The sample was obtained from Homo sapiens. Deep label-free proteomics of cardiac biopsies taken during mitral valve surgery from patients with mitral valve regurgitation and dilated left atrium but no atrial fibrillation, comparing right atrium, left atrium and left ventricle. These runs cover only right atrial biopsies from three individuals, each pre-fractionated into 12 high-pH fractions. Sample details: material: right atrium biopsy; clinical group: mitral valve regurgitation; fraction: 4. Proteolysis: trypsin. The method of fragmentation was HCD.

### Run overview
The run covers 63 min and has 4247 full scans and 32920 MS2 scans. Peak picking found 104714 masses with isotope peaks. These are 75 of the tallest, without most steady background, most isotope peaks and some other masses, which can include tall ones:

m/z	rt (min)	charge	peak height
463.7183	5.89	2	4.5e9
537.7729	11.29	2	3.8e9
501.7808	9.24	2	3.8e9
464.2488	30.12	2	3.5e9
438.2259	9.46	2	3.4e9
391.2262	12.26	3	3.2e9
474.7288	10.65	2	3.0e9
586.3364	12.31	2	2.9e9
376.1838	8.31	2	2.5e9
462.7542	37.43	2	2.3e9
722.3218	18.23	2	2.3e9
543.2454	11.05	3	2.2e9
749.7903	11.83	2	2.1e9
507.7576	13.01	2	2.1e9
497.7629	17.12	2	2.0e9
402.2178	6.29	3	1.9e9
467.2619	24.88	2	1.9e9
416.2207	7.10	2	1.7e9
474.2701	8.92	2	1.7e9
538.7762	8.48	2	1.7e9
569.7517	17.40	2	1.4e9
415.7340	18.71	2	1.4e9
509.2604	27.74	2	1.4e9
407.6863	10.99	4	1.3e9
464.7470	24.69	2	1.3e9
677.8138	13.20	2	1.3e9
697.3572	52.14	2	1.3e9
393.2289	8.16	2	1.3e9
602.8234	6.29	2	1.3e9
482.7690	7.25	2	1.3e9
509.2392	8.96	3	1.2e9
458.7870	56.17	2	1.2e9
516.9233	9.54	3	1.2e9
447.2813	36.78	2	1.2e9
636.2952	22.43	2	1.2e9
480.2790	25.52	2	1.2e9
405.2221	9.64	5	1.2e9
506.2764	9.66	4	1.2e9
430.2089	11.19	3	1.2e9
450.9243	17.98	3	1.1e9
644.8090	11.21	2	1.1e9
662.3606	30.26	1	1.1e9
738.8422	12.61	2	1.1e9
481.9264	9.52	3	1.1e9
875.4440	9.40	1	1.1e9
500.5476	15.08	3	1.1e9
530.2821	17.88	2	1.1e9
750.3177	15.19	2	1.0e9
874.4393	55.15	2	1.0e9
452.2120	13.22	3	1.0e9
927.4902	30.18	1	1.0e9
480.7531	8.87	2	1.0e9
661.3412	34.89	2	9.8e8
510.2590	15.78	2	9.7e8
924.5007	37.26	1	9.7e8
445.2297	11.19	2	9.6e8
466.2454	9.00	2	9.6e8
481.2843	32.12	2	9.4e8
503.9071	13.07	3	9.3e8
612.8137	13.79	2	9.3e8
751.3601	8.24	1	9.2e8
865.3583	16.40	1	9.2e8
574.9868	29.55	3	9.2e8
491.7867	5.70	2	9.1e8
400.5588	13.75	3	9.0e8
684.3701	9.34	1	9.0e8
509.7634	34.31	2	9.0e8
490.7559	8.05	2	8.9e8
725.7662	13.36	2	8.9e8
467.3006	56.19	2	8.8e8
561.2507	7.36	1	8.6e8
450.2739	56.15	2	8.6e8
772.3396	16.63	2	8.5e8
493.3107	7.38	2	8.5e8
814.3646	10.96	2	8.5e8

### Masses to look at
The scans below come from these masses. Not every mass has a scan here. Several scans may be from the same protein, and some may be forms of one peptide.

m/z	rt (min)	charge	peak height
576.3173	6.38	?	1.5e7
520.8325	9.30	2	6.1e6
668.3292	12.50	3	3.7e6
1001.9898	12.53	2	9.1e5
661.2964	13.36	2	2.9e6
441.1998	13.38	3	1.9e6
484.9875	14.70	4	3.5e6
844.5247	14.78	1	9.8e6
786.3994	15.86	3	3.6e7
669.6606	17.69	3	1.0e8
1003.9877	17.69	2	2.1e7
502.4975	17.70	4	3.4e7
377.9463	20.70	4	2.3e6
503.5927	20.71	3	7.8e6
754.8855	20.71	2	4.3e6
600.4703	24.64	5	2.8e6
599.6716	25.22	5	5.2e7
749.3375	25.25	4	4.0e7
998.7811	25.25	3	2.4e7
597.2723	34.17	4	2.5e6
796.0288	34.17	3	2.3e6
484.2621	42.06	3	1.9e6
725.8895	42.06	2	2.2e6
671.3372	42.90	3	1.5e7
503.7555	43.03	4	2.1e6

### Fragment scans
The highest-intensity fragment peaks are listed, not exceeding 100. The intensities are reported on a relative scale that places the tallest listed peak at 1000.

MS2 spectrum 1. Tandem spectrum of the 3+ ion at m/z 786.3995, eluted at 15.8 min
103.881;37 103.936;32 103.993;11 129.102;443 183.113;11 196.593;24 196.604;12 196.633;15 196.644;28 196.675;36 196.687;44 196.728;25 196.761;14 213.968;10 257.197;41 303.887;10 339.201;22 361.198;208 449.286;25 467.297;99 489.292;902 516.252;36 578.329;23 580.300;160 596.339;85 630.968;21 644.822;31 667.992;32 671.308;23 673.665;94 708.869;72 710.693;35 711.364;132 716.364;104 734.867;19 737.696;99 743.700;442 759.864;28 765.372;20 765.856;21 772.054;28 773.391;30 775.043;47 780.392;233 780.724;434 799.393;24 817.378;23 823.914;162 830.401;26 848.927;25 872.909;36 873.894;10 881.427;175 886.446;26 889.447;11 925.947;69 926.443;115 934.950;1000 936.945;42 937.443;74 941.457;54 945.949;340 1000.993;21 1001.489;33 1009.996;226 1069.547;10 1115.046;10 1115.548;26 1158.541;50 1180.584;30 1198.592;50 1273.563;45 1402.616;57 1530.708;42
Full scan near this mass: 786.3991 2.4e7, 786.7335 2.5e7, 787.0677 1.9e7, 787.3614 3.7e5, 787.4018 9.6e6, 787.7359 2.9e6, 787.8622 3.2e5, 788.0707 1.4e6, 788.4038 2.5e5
Ions assigned: no assignments
Proposed sequence: no confident match

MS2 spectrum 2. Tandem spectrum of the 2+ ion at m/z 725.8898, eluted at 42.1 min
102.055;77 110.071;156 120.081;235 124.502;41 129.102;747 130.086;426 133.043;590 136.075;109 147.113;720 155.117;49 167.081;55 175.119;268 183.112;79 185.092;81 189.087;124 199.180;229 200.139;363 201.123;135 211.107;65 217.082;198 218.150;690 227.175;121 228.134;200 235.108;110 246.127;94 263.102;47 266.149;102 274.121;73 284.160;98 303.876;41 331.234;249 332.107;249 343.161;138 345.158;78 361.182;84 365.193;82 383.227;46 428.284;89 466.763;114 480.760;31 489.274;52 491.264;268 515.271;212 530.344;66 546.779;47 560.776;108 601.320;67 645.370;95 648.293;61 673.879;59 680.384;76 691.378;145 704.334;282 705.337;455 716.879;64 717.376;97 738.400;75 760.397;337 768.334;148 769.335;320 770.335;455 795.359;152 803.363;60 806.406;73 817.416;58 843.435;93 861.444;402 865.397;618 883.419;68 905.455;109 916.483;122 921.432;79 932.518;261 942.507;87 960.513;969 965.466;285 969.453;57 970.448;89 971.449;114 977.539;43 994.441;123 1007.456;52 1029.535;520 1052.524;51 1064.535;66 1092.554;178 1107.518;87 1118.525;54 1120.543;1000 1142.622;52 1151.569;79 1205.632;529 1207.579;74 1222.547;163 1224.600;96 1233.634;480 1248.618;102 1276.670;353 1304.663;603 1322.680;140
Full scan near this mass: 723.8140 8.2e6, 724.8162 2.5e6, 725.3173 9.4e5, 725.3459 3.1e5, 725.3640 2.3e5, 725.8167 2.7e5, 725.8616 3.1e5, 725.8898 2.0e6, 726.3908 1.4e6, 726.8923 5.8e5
Ions assigned: 147.113 y1 +K, 218.150 y2 +A, 331.234 y3 +L, 491.264 y4 +C(+57.02), 691.378 y6 +TV, 806.406 y7 +D, 921.432 y8 +D, 1224.600 y10 +FR, 227.175 b2 +LL, 530.344 b4 +FR, 645.370 b5 +D, 760.397 b6 +D, 861.444 b7 +T, 960.513 b8 +V, 480.760 b8++, 1120.543 b9 +C(+57.02), 560.776 b9++, 1233.634 b10 +L, 1304.663 b11 +A, 129.102 y1-H2O, 130.086 y1-NH3, 200.139 y2-H2O, 201.123 y2-NH3, 1207.579 y10-NH3, 843.435 b7-H2O, 942.507 b8-H2O, 199.180 a2, 932.518 a8, 1092.554 a9, 1205.632 a10, 1276.670 a11, 716.879 precursor-H2O++, 717.376 precursor-NH3++, 189.087 int. DT-CO, 217.082 int. DT, 246.127 int. C(+57.02)L-CO, 274.121 int. C(+57.02)L, 332.107 int. DDT, 345.158 int. C(+57.02)LA, 120.081 imm(F), 133.043 imm(C(cam))
Proposed sequence: LLFRDDTVC(+57.02)LAK - confident, 99%
Source protein: Serotransferrin (TF, P02787)

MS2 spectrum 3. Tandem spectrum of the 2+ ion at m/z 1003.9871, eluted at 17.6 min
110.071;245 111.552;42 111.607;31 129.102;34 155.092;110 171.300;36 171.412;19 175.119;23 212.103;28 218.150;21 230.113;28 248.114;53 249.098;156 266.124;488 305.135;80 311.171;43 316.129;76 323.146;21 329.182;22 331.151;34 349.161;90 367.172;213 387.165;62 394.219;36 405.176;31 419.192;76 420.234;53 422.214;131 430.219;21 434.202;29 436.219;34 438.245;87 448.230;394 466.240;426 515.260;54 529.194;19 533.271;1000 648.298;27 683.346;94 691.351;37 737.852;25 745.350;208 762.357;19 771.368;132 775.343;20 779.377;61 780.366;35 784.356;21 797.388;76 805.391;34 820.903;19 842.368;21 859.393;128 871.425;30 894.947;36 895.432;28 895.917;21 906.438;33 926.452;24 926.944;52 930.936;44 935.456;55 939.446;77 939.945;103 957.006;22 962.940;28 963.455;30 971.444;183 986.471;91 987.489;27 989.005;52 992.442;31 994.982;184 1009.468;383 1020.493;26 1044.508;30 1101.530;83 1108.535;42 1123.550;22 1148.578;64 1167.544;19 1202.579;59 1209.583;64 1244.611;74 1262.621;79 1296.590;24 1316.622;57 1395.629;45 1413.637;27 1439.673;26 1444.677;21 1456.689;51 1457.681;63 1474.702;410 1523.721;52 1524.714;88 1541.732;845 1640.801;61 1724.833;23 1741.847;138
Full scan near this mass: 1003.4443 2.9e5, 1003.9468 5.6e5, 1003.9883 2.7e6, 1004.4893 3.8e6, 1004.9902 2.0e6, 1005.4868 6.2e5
Ions assigned: 218.150 y2 +AK, 436.219 y3 +W(+31.99), 533.271 y4 +P, 648.298 y5 +D, 745.350 y6 +P, 859.393 y7 +N, 987.489 y8 +K, 1044.508 y9 +G, 1101.530 y10 +G, 1202.579 y11 +T, 1316.622 y12 +N, 1444.677 y13 +Q, 1541.732 y14 +P, 771.368 y14++, 1640.801 y15 +V, 820.903 y15++, 1741.847 y16 +T, 871.425 y16++, 935.456 y17++ +Q, 266.124 b2 +HQ, 367.172 b3 +T, 466.240 b4 +V, 691.351 b6 +PQ, 805.391 b7 +N, 906.438 b8 +T, 963.455 b9 +G, 1020.493 b10 +G, 1148.578 b11 +K, 1262.621 b12 +N, 1474.702 b14 +PD, 737.852 b14++, 930.936 b17++ +PW(+31.99)A, 129.102 y1-H2O, 419.192 y3-NH3, 515.260 y4-H2O, 842.368 y7-NH3, 1523.721 y14-H2O, 1524.714 y14-NH3, 762.357 y14-H2O++, 1724.833 y16-NH3, 926.452 y17-H2O++, 926.944 y17-NH3++, 248.114 b2-H2O, 249.098 b2-NH3, 349.161 b3-H2O, 448.230 b4-H2O, 1244.611 b12-H2O, 1456.689 b14-H2O, 1457.681 b14-NH3, 438.245 a4, 994.982 precursor-H2O++, 212.103 int. NP, 230.113 int. QT, 311.171 int. QTV-H2O, 316.129 int. PW(+31.99), 329.182 int. QTV, 387.165 int. PW(+31.99)A, 110.071 imm(H)
Proposed sequence: HQTVPQNTGGKNPDPW(+31.99)AK - probable, 90%
Source protein: Serotransferrin (TF, P02787)

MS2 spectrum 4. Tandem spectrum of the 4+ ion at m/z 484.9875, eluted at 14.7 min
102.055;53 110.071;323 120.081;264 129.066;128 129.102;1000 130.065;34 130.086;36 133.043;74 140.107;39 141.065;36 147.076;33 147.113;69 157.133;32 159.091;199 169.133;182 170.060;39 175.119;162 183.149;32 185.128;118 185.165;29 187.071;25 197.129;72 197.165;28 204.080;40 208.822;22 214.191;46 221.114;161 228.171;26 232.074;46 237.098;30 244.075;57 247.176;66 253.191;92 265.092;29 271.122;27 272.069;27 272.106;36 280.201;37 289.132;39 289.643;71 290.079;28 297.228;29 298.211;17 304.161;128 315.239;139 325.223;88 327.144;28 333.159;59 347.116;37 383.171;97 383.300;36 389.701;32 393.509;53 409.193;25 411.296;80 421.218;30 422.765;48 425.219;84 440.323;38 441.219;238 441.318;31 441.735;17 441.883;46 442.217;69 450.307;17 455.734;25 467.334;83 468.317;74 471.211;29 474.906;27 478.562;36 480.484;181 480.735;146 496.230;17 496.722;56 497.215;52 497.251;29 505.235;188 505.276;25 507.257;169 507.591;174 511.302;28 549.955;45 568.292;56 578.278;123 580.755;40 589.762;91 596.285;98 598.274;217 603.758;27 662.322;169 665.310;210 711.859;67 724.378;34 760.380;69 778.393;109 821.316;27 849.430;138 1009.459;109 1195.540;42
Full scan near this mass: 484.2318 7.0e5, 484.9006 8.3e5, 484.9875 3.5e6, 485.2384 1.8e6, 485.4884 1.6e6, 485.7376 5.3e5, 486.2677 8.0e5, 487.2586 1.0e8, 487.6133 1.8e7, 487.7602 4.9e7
Ions assigned: 175.119 y1 +R, 304.161 y2 +E, 441.219 y3 +H, 221.114 y3++, 578.278 y4 +H, 289.643 y4++, 665.310 y5 +S, 333.159 y5++, 778.393 y6 +L, 389.701 y6++, 849.430 y7 +A, 425.219 y7++, 1009.459 y8 +C(+57.02), 505.235 y8++, 1195.540 y9 +W, 598.274 y9++, 662.322 y10++ +K, 441.883 y10+++, 711.859 y11++ +V, 474.906 y11+++, 760.380 y12++ +P, 507.257 y12+++, 549.955 y13+++ +K, 290.079 b2 +EC(+57.02), 496.230 y8-H2O++, 496.722 y8-NH3++, 589.762 y9-NH3++, 272.069 b2-H2O, 497.215 b4-H2O, 596.285 b5-H2O, 724.378 b6-H2O, 455.734 b7-H2O++, 102.055 a1, 480.484 precursor-H2O++++, 480.735 precursor-NH3++++, 157.133 int. AL-CO, 169.133 int. PV-CO, 185.128 int. AL, 197.129 int. PV, 204.080 int. C(+57.02)A-CO, 228.171 int. VK, 232.074 int. C(+57.02)A, 289.132 int. C(+57.02)K, 325.223 int. KPV, 347.116 int. WC(+57.02), 511.302 int. PVKW, 110.071 imm(H), 133.043 imm(C(cam)), 159.091 imm(W), 442.217 y10+++ 13C, 507.591 y12+++ 13C
Proposed sequence: EC(+57.02)KPVKWC(+57.02)ALSHHER - confident, 99%
Source protein: Serotransferrin (TF, P02787)

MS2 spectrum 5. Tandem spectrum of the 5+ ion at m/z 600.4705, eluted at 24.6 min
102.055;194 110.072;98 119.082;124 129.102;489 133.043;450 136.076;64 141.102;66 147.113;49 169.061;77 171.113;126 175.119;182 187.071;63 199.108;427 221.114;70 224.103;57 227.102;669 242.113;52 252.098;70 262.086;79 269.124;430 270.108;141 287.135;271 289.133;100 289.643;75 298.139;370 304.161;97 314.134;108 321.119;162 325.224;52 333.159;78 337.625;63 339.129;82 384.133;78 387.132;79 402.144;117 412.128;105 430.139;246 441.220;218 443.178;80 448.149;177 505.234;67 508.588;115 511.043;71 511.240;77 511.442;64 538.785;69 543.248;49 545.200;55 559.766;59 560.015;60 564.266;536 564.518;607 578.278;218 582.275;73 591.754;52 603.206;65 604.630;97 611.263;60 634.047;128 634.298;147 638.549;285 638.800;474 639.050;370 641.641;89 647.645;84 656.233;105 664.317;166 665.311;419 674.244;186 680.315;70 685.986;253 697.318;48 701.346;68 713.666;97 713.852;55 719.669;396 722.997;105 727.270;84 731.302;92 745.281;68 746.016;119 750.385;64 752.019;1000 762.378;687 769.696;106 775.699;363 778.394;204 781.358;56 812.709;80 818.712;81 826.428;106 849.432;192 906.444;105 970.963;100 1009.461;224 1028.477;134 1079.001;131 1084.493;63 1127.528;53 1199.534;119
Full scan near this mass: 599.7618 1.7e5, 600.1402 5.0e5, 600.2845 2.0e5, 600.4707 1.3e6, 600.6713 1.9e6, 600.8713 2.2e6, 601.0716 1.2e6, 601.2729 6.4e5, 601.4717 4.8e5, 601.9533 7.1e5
Compared with scan 4, the neutral mass is about 1061.40 Da heavier. Shared peaks include that scan's y4, y4++, y5, y5++, y6, y7, y8 and y8++.
Ions assigned: 175.119 y1 +R, 304.161 y2 +E, 441.220 y3 +H, 221.114 y3++, 578.278 y4 +H, 289.643 y4++, 665.311 y5 +S, 333.159 y5++, 778.394 y6 +L, 849.432 y7 +A, 1009.461 y8 +C(+57.02), 505.234 y8++, 1199.534 y9 +W(+3.99), 664.317 y10++ +K, 713.852 y11++ +V, 762.378 y12++ +P, 508.588 y12+++, 826.428 y13++ +K, 906.444 y14++ +C(+57.02), 604.630 y14+++, 970.963 y15++ +E, 647.645 y15+++, 1028.477 y16++ +D, 685.986 y16+++, 1079.001 y17++ +T, 719.669 y17+++, 1127.528 y18++ +P, 752.019 y18+++, 775.699 y19+++ +A, 818.712 y20+++ +E, 187.071 b2 +EG, 448.149 b4 +TC(+57.02), 545.200 b5 +P, 674.244 b6 +E, 745.281 b7 +A, 287.135 y2-NH3, 591.754 y9-NH3++, 169.061 b2-H2O, 270.108 b3-H2O, 430.139 b4-H2O, 656.233 b6-H2O, 727.270 b7-H2O, 102.055 a1, 171.113 int. PT-CO, 199.108 int. PT, 227.102 int. PE, 262.086 int. TC(+57.02), 289.133 int. C(+57.02)K, 298.139 int. PEA, 314.134 int. PTD, 325.224 int. KPV, 387.132 int. C(+57.02)PE, 443.178 int. PTDE, 603.206 int. PTDEC(+57.02), 611.263 int. PEAPTD, 731.302 int. PTDEC(+57.02)K, 110.072 imm(H), 133.043 imm(C(cam))
Proposed sequence: EGTC(+57.02)PEAPTDEC(+57.02)KPVKW(+3.99)C(+57.02)ALSHHER - probable, 90%
Source protein: Serotransferrin (TF, P02787)

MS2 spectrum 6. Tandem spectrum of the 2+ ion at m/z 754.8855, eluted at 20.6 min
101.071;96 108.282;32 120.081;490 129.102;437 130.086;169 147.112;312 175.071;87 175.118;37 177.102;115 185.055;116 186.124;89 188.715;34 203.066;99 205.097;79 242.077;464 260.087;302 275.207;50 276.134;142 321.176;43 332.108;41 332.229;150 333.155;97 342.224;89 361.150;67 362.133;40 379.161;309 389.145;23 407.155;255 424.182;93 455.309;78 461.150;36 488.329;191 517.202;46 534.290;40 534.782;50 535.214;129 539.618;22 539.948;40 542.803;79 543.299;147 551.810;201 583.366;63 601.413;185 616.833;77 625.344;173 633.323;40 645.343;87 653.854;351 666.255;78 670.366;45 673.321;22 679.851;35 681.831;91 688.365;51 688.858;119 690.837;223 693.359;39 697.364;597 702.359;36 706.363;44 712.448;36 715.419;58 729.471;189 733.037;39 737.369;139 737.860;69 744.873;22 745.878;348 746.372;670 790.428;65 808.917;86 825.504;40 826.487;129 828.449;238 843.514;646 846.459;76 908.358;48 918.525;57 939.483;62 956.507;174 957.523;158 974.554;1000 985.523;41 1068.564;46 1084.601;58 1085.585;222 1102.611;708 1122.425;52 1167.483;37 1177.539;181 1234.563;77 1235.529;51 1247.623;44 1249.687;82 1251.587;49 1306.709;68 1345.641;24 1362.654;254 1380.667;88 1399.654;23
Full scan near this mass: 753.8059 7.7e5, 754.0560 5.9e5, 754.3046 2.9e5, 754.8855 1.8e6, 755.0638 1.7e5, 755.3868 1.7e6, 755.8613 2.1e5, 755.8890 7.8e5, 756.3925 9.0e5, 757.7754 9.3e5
Ions assigned: 147.112 y1 +K, 275.207 y2 +K, 332.229 y3 +G, 488.329 y4 +R, 601.413 y5 +L, 729.471 y6 +Q, 843.514 y7 +N, 974.554 y8 +M, 1102.611 y9 +Q, 551.810 y9++, 1249.687 y10 +F, 625.344 y10++, 1306.709 y11 +G, 653.854 y11++, 697.364 y12++ +S, 203.066 b2 +DS, 260.087 b3 +G, 407.155 b4 +F, 535.214 b5 +Q, 666.255 b6 +M, 908.358 b8 +NQ, 1177.539 b10 +LR, 1234.563 b11 +G, 1362.654 b12 +K, 681.831 b12++, 129.102 y1-H2O, 130.086 y1-NH3, 712.448 y6-NH3, 826.487 y7-NH3, 957.523 y8-NH3, 1085.585 y9-NH3, 543.299 y9-NH3++, 616.833 y10-NH3++, 645.343 y11-NH3++, 688.365 y12-H2O++, 688.858 y12-NH3++, 185.055 b2-H2O, 242.077 b3-H2O, 389.145 b4-H2O, 517.202 b5-H2O, 1345.641 b12-NH3, 673.321 b12-NH3++, 175.071 a2, 379.161 a4, 745.878 precursor-H2O++, 746.372 precursor-NH3++, 177.102 int. GF-CO, 186.124 int. GK, 205.097 int. GF, 276.134 int. FQ, 333.155 int. GFQ, 342.224 int. RGK, 455.309 int. LRGK, 101.071 imm(Q), 120.081 imm(F)
Proposed sequence: DSGFQMNQLRGKK - confident, 99%
Source protein: Serotransferrin (TF, P02787)
Further peaks fit a co-eluting peptide: SEDEMKASEDLKK, charge 2, m/z 755.36; its peaks: 332.108 b3, 461.150 b4, 790.428 y7, 918.525 y8, 1122.425 b10

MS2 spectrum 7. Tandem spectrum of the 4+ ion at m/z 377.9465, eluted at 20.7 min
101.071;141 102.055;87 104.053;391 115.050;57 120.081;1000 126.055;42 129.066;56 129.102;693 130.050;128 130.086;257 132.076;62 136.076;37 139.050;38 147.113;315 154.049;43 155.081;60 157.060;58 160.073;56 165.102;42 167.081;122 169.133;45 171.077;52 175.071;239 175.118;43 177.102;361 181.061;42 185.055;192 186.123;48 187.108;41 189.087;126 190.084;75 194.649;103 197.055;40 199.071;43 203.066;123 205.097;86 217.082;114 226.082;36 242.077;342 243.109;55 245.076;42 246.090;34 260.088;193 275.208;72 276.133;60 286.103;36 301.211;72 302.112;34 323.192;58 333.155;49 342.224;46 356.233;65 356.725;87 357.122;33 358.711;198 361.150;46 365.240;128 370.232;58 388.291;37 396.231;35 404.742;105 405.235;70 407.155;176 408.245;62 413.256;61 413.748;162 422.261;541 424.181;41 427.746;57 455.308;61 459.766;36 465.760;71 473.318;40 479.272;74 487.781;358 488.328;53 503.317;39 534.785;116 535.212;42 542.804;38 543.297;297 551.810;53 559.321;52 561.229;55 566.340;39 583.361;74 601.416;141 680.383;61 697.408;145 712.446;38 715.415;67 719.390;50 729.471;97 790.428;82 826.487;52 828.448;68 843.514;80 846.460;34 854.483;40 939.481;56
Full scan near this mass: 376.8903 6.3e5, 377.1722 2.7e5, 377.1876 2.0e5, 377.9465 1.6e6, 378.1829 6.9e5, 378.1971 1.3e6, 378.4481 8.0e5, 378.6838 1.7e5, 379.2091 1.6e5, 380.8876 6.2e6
Same neutral mass as scan 6, at another charge and at about the same time. Recurring here: that scan's b5, y1, y2, y4, y5, y6, y7 and y9++.
Ions assigned: 147.113 y1 +K, 275.208 y2 +K, 488.328 y4 +RG, 601.416 y5 +L, 301.211 y5++, 729.471 y6 +Q, 365.240 y6++, 843.514 y7 +N, 422.261 y7++, 487.781 y8++ +M, 551.810 y9++ +Q, 203.066 b2 +DS, 260.088 b3 +G, 407.155 b4 +F, 535.212 b5 +Q, 129.102 y1-H2O, 130.086 y1-NH3, 712.446 y6-NH3, 356.725 y6-NH3++, 826.487 y7-NH3, 413.748 y7-NH3++, 479.272 y8-NH3++, 543.297 y9-NH3++, 185.055 b2-H2O, 242.077 b3-H2O, 175.071 a2, 177.102 int. GF-CO, 186.123 int. GK, 205.097 int. GF, 243.109 int. NQ, 246.090 int. MN, 276.133 int. FQ, 333.155 int. GFQ, 342.224 int. RGK, 455.308 int. LRGK, 101.071 imm(Q), 104.053 imm(M), 120.081 imm(F)
Proposed sequence: DSGFQMNQLRGKK - confident, 99%
Source protein: Serotransferrin (TF, P02787)

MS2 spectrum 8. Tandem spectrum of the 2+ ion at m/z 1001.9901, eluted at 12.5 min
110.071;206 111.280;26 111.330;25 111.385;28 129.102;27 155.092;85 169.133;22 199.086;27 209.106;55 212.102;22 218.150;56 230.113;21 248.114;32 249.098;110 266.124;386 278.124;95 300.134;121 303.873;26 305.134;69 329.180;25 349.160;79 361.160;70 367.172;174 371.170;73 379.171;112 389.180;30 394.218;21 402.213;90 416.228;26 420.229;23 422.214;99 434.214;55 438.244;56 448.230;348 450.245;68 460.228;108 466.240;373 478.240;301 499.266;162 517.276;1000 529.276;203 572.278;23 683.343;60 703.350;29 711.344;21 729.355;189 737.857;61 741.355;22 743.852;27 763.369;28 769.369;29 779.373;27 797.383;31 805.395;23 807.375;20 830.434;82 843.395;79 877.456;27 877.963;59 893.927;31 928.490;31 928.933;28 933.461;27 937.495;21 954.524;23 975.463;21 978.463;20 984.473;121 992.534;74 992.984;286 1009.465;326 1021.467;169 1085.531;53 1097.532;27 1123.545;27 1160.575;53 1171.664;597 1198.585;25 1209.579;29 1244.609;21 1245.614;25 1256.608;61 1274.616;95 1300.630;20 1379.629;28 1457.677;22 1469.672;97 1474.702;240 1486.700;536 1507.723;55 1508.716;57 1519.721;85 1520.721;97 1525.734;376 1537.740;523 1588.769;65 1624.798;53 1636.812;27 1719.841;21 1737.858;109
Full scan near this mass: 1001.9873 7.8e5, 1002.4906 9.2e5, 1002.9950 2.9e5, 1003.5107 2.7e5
Ions assigned: no assignments
Proposed sequence: no peptide assigned

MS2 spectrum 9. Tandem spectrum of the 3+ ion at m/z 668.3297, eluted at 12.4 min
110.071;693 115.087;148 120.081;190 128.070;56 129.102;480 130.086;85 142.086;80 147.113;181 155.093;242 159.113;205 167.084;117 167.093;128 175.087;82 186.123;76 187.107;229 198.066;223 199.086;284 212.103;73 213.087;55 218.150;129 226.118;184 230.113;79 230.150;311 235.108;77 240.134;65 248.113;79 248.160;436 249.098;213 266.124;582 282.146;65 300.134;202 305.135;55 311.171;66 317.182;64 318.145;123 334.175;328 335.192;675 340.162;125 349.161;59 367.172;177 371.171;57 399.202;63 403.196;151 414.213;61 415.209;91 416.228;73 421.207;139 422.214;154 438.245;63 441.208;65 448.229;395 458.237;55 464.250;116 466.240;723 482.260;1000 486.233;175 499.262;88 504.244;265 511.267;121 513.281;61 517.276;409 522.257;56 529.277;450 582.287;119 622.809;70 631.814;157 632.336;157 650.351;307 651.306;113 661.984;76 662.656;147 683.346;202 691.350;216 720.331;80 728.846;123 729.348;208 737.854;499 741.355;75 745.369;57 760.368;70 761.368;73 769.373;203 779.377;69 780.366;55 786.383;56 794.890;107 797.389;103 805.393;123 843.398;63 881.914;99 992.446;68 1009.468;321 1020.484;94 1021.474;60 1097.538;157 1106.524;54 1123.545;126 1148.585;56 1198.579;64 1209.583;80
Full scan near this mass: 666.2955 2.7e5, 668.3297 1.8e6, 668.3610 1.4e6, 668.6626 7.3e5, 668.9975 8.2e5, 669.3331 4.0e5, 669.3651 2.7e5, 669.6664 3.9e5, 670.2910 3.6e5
Ions assigned: no assignments
Proposed sequence: not identified

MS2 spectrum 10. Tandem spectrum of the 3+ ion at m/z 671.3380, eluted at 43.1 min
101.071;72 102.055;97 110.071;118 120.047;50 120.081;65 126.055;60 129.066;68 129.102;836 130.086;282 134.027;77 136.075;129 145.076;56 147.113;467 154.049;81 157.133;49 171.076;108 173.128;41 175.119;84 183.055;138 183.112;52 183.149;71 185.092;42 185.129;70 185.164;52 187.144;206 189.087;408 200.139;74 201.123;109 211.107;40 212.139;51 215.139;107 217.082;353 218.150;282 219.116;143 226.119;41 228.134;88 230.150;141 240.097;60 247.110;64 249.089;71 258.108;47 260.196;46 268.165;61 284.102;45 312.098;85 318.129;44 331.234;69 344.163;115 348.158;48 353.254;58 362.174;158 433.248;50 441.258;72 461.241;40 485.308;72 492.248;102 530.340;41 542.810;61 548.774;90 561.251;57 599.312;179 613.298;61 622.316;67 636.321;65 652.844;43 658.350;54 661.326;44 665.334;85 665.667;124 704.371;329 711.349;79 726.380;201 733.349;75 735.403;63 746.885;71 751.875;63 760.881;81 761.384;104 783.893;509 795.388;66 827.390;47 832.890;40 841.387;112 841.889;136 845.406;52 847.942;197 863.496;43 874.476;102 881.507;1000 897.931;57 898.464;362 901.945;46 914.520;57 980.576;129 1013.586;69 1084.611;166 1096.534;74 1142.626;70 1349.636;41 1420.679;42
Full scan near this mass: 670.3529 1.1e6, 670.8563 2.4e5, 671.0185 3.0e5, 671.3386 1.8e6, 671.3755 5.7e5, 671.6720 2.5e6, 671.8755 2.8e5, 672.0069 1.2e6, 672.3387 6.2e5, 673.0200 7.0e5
Ions assigned: no assignments
Proposed sequence: unidentified

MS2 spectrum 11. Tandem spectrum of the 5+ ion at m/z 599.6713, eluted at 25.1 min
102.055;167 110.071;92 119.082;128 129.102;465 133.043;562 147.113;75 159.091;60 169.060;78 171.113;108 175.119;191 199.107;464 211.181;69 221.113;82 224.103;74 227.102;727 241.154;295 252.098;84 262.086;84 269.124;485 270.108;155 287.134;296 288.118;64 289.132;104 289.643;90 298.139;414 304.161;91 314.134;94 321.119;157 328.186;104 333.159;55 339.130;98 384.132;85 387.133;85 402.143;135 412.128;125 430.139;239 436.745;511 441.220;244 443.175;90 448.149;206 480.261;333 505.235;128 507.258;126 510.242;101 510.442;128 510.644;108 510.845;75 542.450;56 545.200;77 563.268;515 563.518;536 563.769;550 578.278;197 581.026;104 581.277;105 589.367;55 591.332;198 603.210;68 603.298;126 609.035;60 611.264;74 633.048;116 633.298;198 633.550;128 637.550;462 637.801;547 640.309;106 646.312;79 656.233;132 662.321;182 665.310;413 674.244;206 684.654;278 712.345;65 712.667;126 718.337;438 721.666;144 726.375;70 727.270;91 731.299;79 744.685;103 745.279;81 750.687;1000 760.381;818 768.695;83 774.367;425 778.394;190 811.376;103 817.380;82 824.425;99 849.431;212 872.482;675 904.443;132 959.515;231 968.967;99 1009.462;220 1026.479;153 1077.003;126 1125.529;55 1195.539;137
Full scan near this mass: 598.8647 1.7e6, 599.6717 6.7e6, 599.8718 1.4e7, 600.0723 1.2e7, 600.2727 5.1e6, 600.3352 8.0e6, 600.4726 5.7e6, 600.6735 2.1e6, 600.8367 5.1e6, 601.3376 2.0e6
Relative to scan 5, this peptide measures about 4.00 Da lighter. Recurring here: scan 5's y4, y4++, y5, y5++, y6, y7, y8 and y8++. Moved by the same mass, divided by the ion's charge: scan 5's y9 to 1195.539, y10++ to 662.321, y12++ to 760.381, y12+++ to 507.258, y13++ to 824.425.
Ions assigned: 175.119 y1 +R, 304.161 y2 +E, 441.220 y3 +H, 221.113 y3++, 578.278 y4 +H, 289.643 y4++, 665.310 y5 +S, 333.159 y5++, 778.394 y6 +L, 849.431 y7 +A, 1009.462 y8 +C(+57.02), 505.235 y8++, 1195.539 y9 +W, 662.321 y10++ +K, 760.381 y12++ +PV, 507.258 y12+++, 824.425 y13++ +K, 904.443 y14++ +C(+57.02), 603.298 y14+++, 968.967 y15++ +E, 646.312 y15+++, 1026.479 y16++ +D, 684.654 y16+++, 1077.003 y17++ +T, 718.337 y17+++, 1125.529 y18++ +P, 750.687 y18+++, 774.367 y19+++ +A, 817.380 y20+++ +E, 288.118 b3 +EGT, 448.149 b4 +C(+57.02), 545.200 b5 +P, 674.244 b6 +E, 745.279 b7 +A, 287.134 y2-NH3, 169.060 b2-H2O, 270.108 b3-H2O, 430.139 b4-H2O, 656.233 b6-H2O, 727.270 b7-H2O, 102.055 a1, 171.113 int. PT-CO, 199.107 int. PT, 227.102 int. PE, 262.086 int. TC(+57.02), 289.132 int. C(+57.02)K, 298.139 int. PEA, 314.134 int. PTD, 387.133 int. C(+57.02)PE, 443.175 int. PTDE, 603.210 int. PTDEC(+57.02), 611.264 int. PEAPTD, 731.299 int. PTDEC(+57.02)K, 110.071 imm(H), 133.043 imm(C(cam)), 159.091 imm(W)
Proposed sequence: EGTC(+57.02)PEAPTDEC(+57.02)KPVKWC(+57.02)ALSHHER - confident, 99%
Source protein: Serotransferrin (TF, P02787)

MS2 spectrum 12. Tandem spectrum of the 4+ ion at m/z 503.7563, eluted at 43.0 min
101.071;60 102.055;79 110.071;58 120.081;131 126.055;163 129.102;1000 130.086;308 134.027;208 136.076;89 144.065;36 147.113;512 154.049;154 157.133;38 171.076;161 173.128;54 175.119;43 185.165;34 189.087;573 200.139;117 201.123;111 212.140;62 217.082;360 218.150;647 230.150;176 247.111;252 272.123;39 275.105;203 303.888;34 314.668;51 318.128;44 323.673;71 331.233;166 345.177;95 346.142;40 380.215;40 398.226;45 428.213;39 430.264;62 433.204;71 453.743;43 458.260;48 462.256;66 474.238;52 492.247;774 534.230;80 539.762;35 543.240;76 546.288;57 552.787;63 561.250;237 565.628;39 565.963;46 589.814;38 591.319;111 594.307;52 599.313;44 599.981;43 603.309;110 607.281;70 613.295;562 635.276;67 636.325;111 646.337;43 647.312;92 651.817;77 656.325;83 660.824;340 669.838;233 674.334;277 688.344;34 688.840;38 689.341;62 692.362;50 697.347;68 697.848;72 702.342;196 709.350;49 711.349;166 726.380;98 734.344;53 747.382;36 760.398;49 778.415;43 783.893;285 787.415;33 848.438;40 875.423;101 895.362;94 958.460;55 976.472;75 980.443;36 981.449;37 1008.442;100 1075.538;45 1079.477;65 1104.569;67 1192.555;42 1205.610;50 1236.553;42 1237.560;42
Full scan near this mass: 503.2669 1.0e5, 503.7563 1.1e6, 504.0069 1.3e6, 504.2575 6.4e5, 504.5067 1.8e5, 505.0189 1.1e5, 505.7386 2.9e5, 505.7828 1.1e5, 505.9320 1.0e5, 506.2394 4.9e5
Ions assigned: no assignments
Proposed sequence: no peptide assigned

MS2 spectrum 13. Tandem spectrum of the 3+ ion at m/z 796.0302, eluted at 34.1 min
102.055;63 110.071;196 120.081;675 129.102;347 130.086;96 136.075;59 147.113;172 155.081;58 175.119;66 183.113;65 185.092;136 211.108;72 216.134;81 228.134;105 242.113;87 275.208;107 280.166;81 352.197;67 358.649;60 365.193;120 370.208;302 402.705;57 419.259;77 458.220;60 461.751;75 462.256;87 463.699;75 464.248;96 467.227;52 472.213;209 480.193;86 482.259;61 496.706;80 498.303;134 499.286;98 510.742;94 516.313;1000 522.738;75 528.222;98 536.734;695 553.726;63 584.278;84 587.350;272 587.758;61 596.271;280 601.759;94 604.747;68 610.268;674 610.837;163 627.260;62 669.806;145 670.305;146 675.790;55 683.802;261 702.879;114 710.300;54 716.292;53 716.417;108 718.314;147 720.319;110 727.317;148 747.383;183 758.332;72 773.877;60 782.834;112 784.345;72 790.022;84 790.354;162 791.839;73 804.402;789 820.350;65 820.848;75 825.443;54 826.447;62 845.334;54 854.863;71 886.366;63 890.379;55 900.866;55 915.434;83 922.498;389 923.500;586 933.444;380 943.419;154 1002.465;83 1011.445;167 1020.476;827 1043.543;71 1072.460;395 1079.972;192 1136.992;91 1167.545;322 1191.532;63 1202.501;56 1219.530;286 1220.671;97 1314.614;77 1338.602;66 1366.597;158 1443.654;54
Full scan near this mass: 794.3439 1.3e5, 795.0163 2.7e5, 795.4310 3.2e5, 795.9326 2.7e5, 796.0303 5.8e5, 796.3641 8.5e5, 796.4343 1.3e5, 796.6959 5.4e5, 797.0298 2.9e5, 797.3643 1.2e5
Ions assigned: 147.113 y1 +K, 275.208 y2 +K, 419.259 y4 +GS, 516.313 y5 +P, 587.350 y6 +A, 747.383 y7 +C(+57.02), 804.402 y8 +G, 402.705 y8++, 933.444 y9 +E, 467.227 y9++, 1020.476 y10 +S, 510.742 y10++, 1167.545 y11 +F, 584.278 y11++, 1314.614 y12 +F, 1443.654 y13 +E, 1011.445 y17++, 1079.972 y18++ +H, 720.319 y18+++, 1136.992 y19++ +N, 758.332 y19+++, 228.134 b2 +IN, 365.193 b3 +H, 943.419 b7, 472.213 b7++, 1072.460 b8 +E, 536.734 b8++, 1219.530 b9 +F, 610.268 b9++, 1366.597 b10 +F, 683.802 b10++, 727.317 b11++ +S, 791.839 b12++ +E, 820.350 b13++ +G, 129.102 y1-H2O, 130.086 y1-NH3, 498.303 y5-H2O, 499.286 y5-NH3, 915.434 y9-H2O, 458.220 y9-H2O++, 1002.465 y10-H2O, 211.108 b2-NH3, 463.699 b7-NH3++, 528.222 b8-NH3++, 1202.501 b9-NH3, 601.759 b9-NH3++, 718.314 b11-H2O++, 782.834 b12-H2O++, 1191.532 a9, 1338.602 a10, 790.022 precursor-H2O+++, 790.354 precursor-NH3+++, 155.081 int. PG, 216.134 int. SK, 242.113 int. PGS, 370.208 int. PGSK, 102.055 imm(E), 110.071 imm(H), 120.081 imm(F), 820.848 b13++ 13C
Proposed sequence: INHC(+57.02)RFDEFFSEGC(+57.02)APGSKK - confident, 99%
Source protein: Serotransferrin (TF, P02787)

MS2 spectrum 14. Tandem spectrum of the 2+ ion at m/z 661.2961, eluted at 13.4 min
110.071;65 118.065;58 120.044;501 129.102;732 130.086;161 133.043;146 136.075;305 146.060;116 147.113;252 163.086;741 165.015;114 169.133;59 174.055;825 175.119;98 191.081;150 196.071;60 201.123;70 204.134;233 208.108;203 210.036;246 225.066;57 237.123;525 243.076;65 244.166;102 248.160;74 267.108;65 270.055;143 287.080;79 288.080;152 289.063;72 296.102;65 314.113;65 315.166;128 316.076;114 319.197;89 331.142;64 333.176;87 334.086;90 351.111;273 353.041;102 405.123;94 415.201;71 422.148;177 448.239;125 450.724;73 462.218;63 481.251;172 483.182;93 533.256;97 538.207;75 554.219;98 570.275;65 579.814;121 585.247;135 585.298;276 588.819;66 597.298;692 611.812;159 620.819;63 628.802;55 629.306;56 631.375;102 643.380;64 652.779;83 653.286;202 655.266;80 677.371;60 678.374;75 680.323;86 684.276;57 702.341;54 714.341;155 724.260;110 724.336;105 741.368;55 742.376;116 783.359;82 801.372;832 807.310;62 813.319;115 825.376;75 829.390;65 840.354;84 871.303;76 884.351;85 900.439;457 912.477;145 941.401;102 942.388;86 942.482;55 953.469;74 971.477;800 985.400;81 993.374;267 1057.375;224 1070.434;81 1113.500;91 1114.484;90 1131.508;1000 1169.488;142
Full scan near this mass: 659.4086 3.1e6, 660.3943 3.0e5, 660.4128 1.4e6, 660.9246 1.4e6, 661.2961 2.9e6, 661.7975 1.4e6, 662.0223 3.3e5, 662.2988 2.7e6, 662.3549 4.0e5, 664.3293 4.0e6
Ions assigned: 147.113 y1 +K, 248.160 y2 +T, 319.197 y3 +A, 448.239 y4 +E, 585.298 y5 +H, 714.341 y6 +E, 801.372 y7 +S, 900.439 y8 +V, 450.724 y8++, 971.477 y9 +A, 1131.508 y10 +C(+57.02), 351.111 b2 +W(+3.99)C(+57.02), 422.148 b3 +A, 129.102 y1-H2O, 130.086 y1-NH3, 783.359 y7-H2O, 953.469 y9-H2O, 1113.500 y10-H2O, 1114.484 y10-NH3, 163.086 a1, 652.779 precursor-NH3++, 331.142 int. C(+57.02)AV, 483.182 int. SEHE, 110.071 imm(H), 133.043 imm(C(cam))
Proposed sequence: W(+3.99)C(+57.02)AVSEHEATK - probable, 90%
Source protein: Serotransferrin (TF, P02787)

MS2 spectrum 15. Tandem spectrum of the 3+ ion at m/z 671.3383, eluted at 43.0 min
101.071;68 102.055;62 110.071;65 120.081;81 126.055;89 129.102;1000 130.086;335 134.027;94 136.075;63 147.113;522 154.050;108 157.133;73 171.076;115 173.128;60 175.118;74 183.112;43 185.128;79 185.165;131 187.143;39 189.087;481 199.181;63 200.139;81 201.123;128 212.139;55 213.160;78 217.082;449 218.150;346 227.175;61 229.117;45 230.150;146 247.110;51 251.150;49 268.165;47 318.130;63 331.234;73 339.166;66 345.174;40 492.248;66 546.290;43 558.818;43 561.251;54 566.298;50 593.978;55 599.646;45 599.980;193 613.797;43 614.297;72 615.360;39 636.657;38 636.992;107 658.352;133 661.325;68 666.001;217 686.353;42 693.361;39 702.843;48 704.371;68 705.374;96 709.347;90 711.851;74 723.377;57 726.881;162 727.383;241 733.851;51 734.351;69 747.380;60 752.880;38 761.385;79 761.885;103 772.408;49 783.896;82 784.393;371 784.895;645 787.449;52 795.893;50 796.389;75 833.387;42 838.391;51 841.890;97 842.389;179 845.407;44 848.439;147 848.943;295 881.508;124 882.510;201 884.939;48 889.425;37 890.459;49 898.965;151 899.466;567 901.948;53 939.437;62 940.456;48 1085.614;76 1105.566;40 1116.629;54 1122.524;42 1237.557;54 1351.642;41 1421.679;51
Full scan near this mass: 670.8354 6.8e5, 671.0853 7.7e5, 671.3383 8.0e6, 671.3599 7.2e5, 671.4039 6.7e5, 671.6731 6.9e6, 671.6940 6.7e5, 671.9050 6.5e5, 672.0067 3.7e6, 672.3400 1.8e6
Ions assigned: no assignments
Proposed sequence: none found

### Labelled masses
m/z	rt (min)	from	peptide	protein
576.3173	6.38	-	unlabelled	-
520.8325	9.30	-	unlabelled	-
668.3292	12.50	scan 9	unlabelled	-
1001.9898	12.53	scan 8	unlabelled	-
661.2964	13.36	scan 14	W(+3.99)C(+57.02)AVSEHEATK	TF
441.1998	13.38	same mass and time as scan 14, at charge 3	W(+3.99)C(+57.02)AVSEHEATK	TF
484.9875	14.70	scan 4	EC(+57.02)KPVKWC(+57.02)ALSHHER	TF
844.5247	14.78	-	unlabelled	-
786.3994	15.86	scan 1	unlabelled	-
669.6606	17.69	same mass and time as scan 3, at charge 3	HQTVPQNTGGKNPDPW(+31.99)AK	TF
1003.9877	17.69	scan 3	HQTVPQNTGGKNPDPW(+31.99)AK	TF
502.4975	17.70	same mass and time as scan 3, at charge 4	HQTVPQNTGGKNPDPW(+31.99)AK	TF
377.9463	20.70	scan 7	DSGFQMNQLRGKK	TF
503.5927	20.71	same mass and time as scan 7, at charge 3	DSGFQMNQLRGKK	TF
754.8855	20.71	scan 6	DSGFQMNQLRGKK	TF
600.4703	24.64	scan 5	EGTC(+57.02)PEAPTDEC(+57.02)KPVKW(+3.99)C(+57.02)ALSHHER	TF
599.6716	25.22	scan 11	EGTC(+57.02)PEAPTDEC(+57.02)KPVKWC(+57.02)ALSHHER	TF
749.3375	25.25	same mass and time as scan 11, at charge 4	EGTC(+57.02)PEAPTDEC(+57.02)KPVKWC(+57.02)ALSHHER	TF
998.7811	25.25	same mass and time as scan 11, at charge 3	EGTC(+57.02)PEAPTDEC(+57.02)KPVKWC(+57.02)ALSHHER	TF
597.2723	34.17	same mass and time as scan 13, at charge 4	INHC(+57.02)RFDEFFSEGC(+57.02)APGSKK	TF
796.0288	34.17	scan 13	INHC(+57.02)RFDEFFSEGC(+57.02)APGSKK	TF
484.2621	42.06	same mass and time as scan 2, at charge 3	LLFRDDTVC(+57.02)LAK	TF
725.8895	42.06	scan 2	LLFRDDTVC(+57.02)LAK	TF
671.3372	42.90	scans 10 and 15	unlabelled	-
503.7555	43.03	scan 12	unlabelled	-

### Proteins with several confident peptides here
- Scans 2, 3, 4, 5, 6, 7, 11, 13 and 14: 7 peptides of Serotransferrin (TF, P02787). These scans cover residues 27-37, 123-135, 347-371, 490-509, 554-571 and 648-659 of its 698 residues.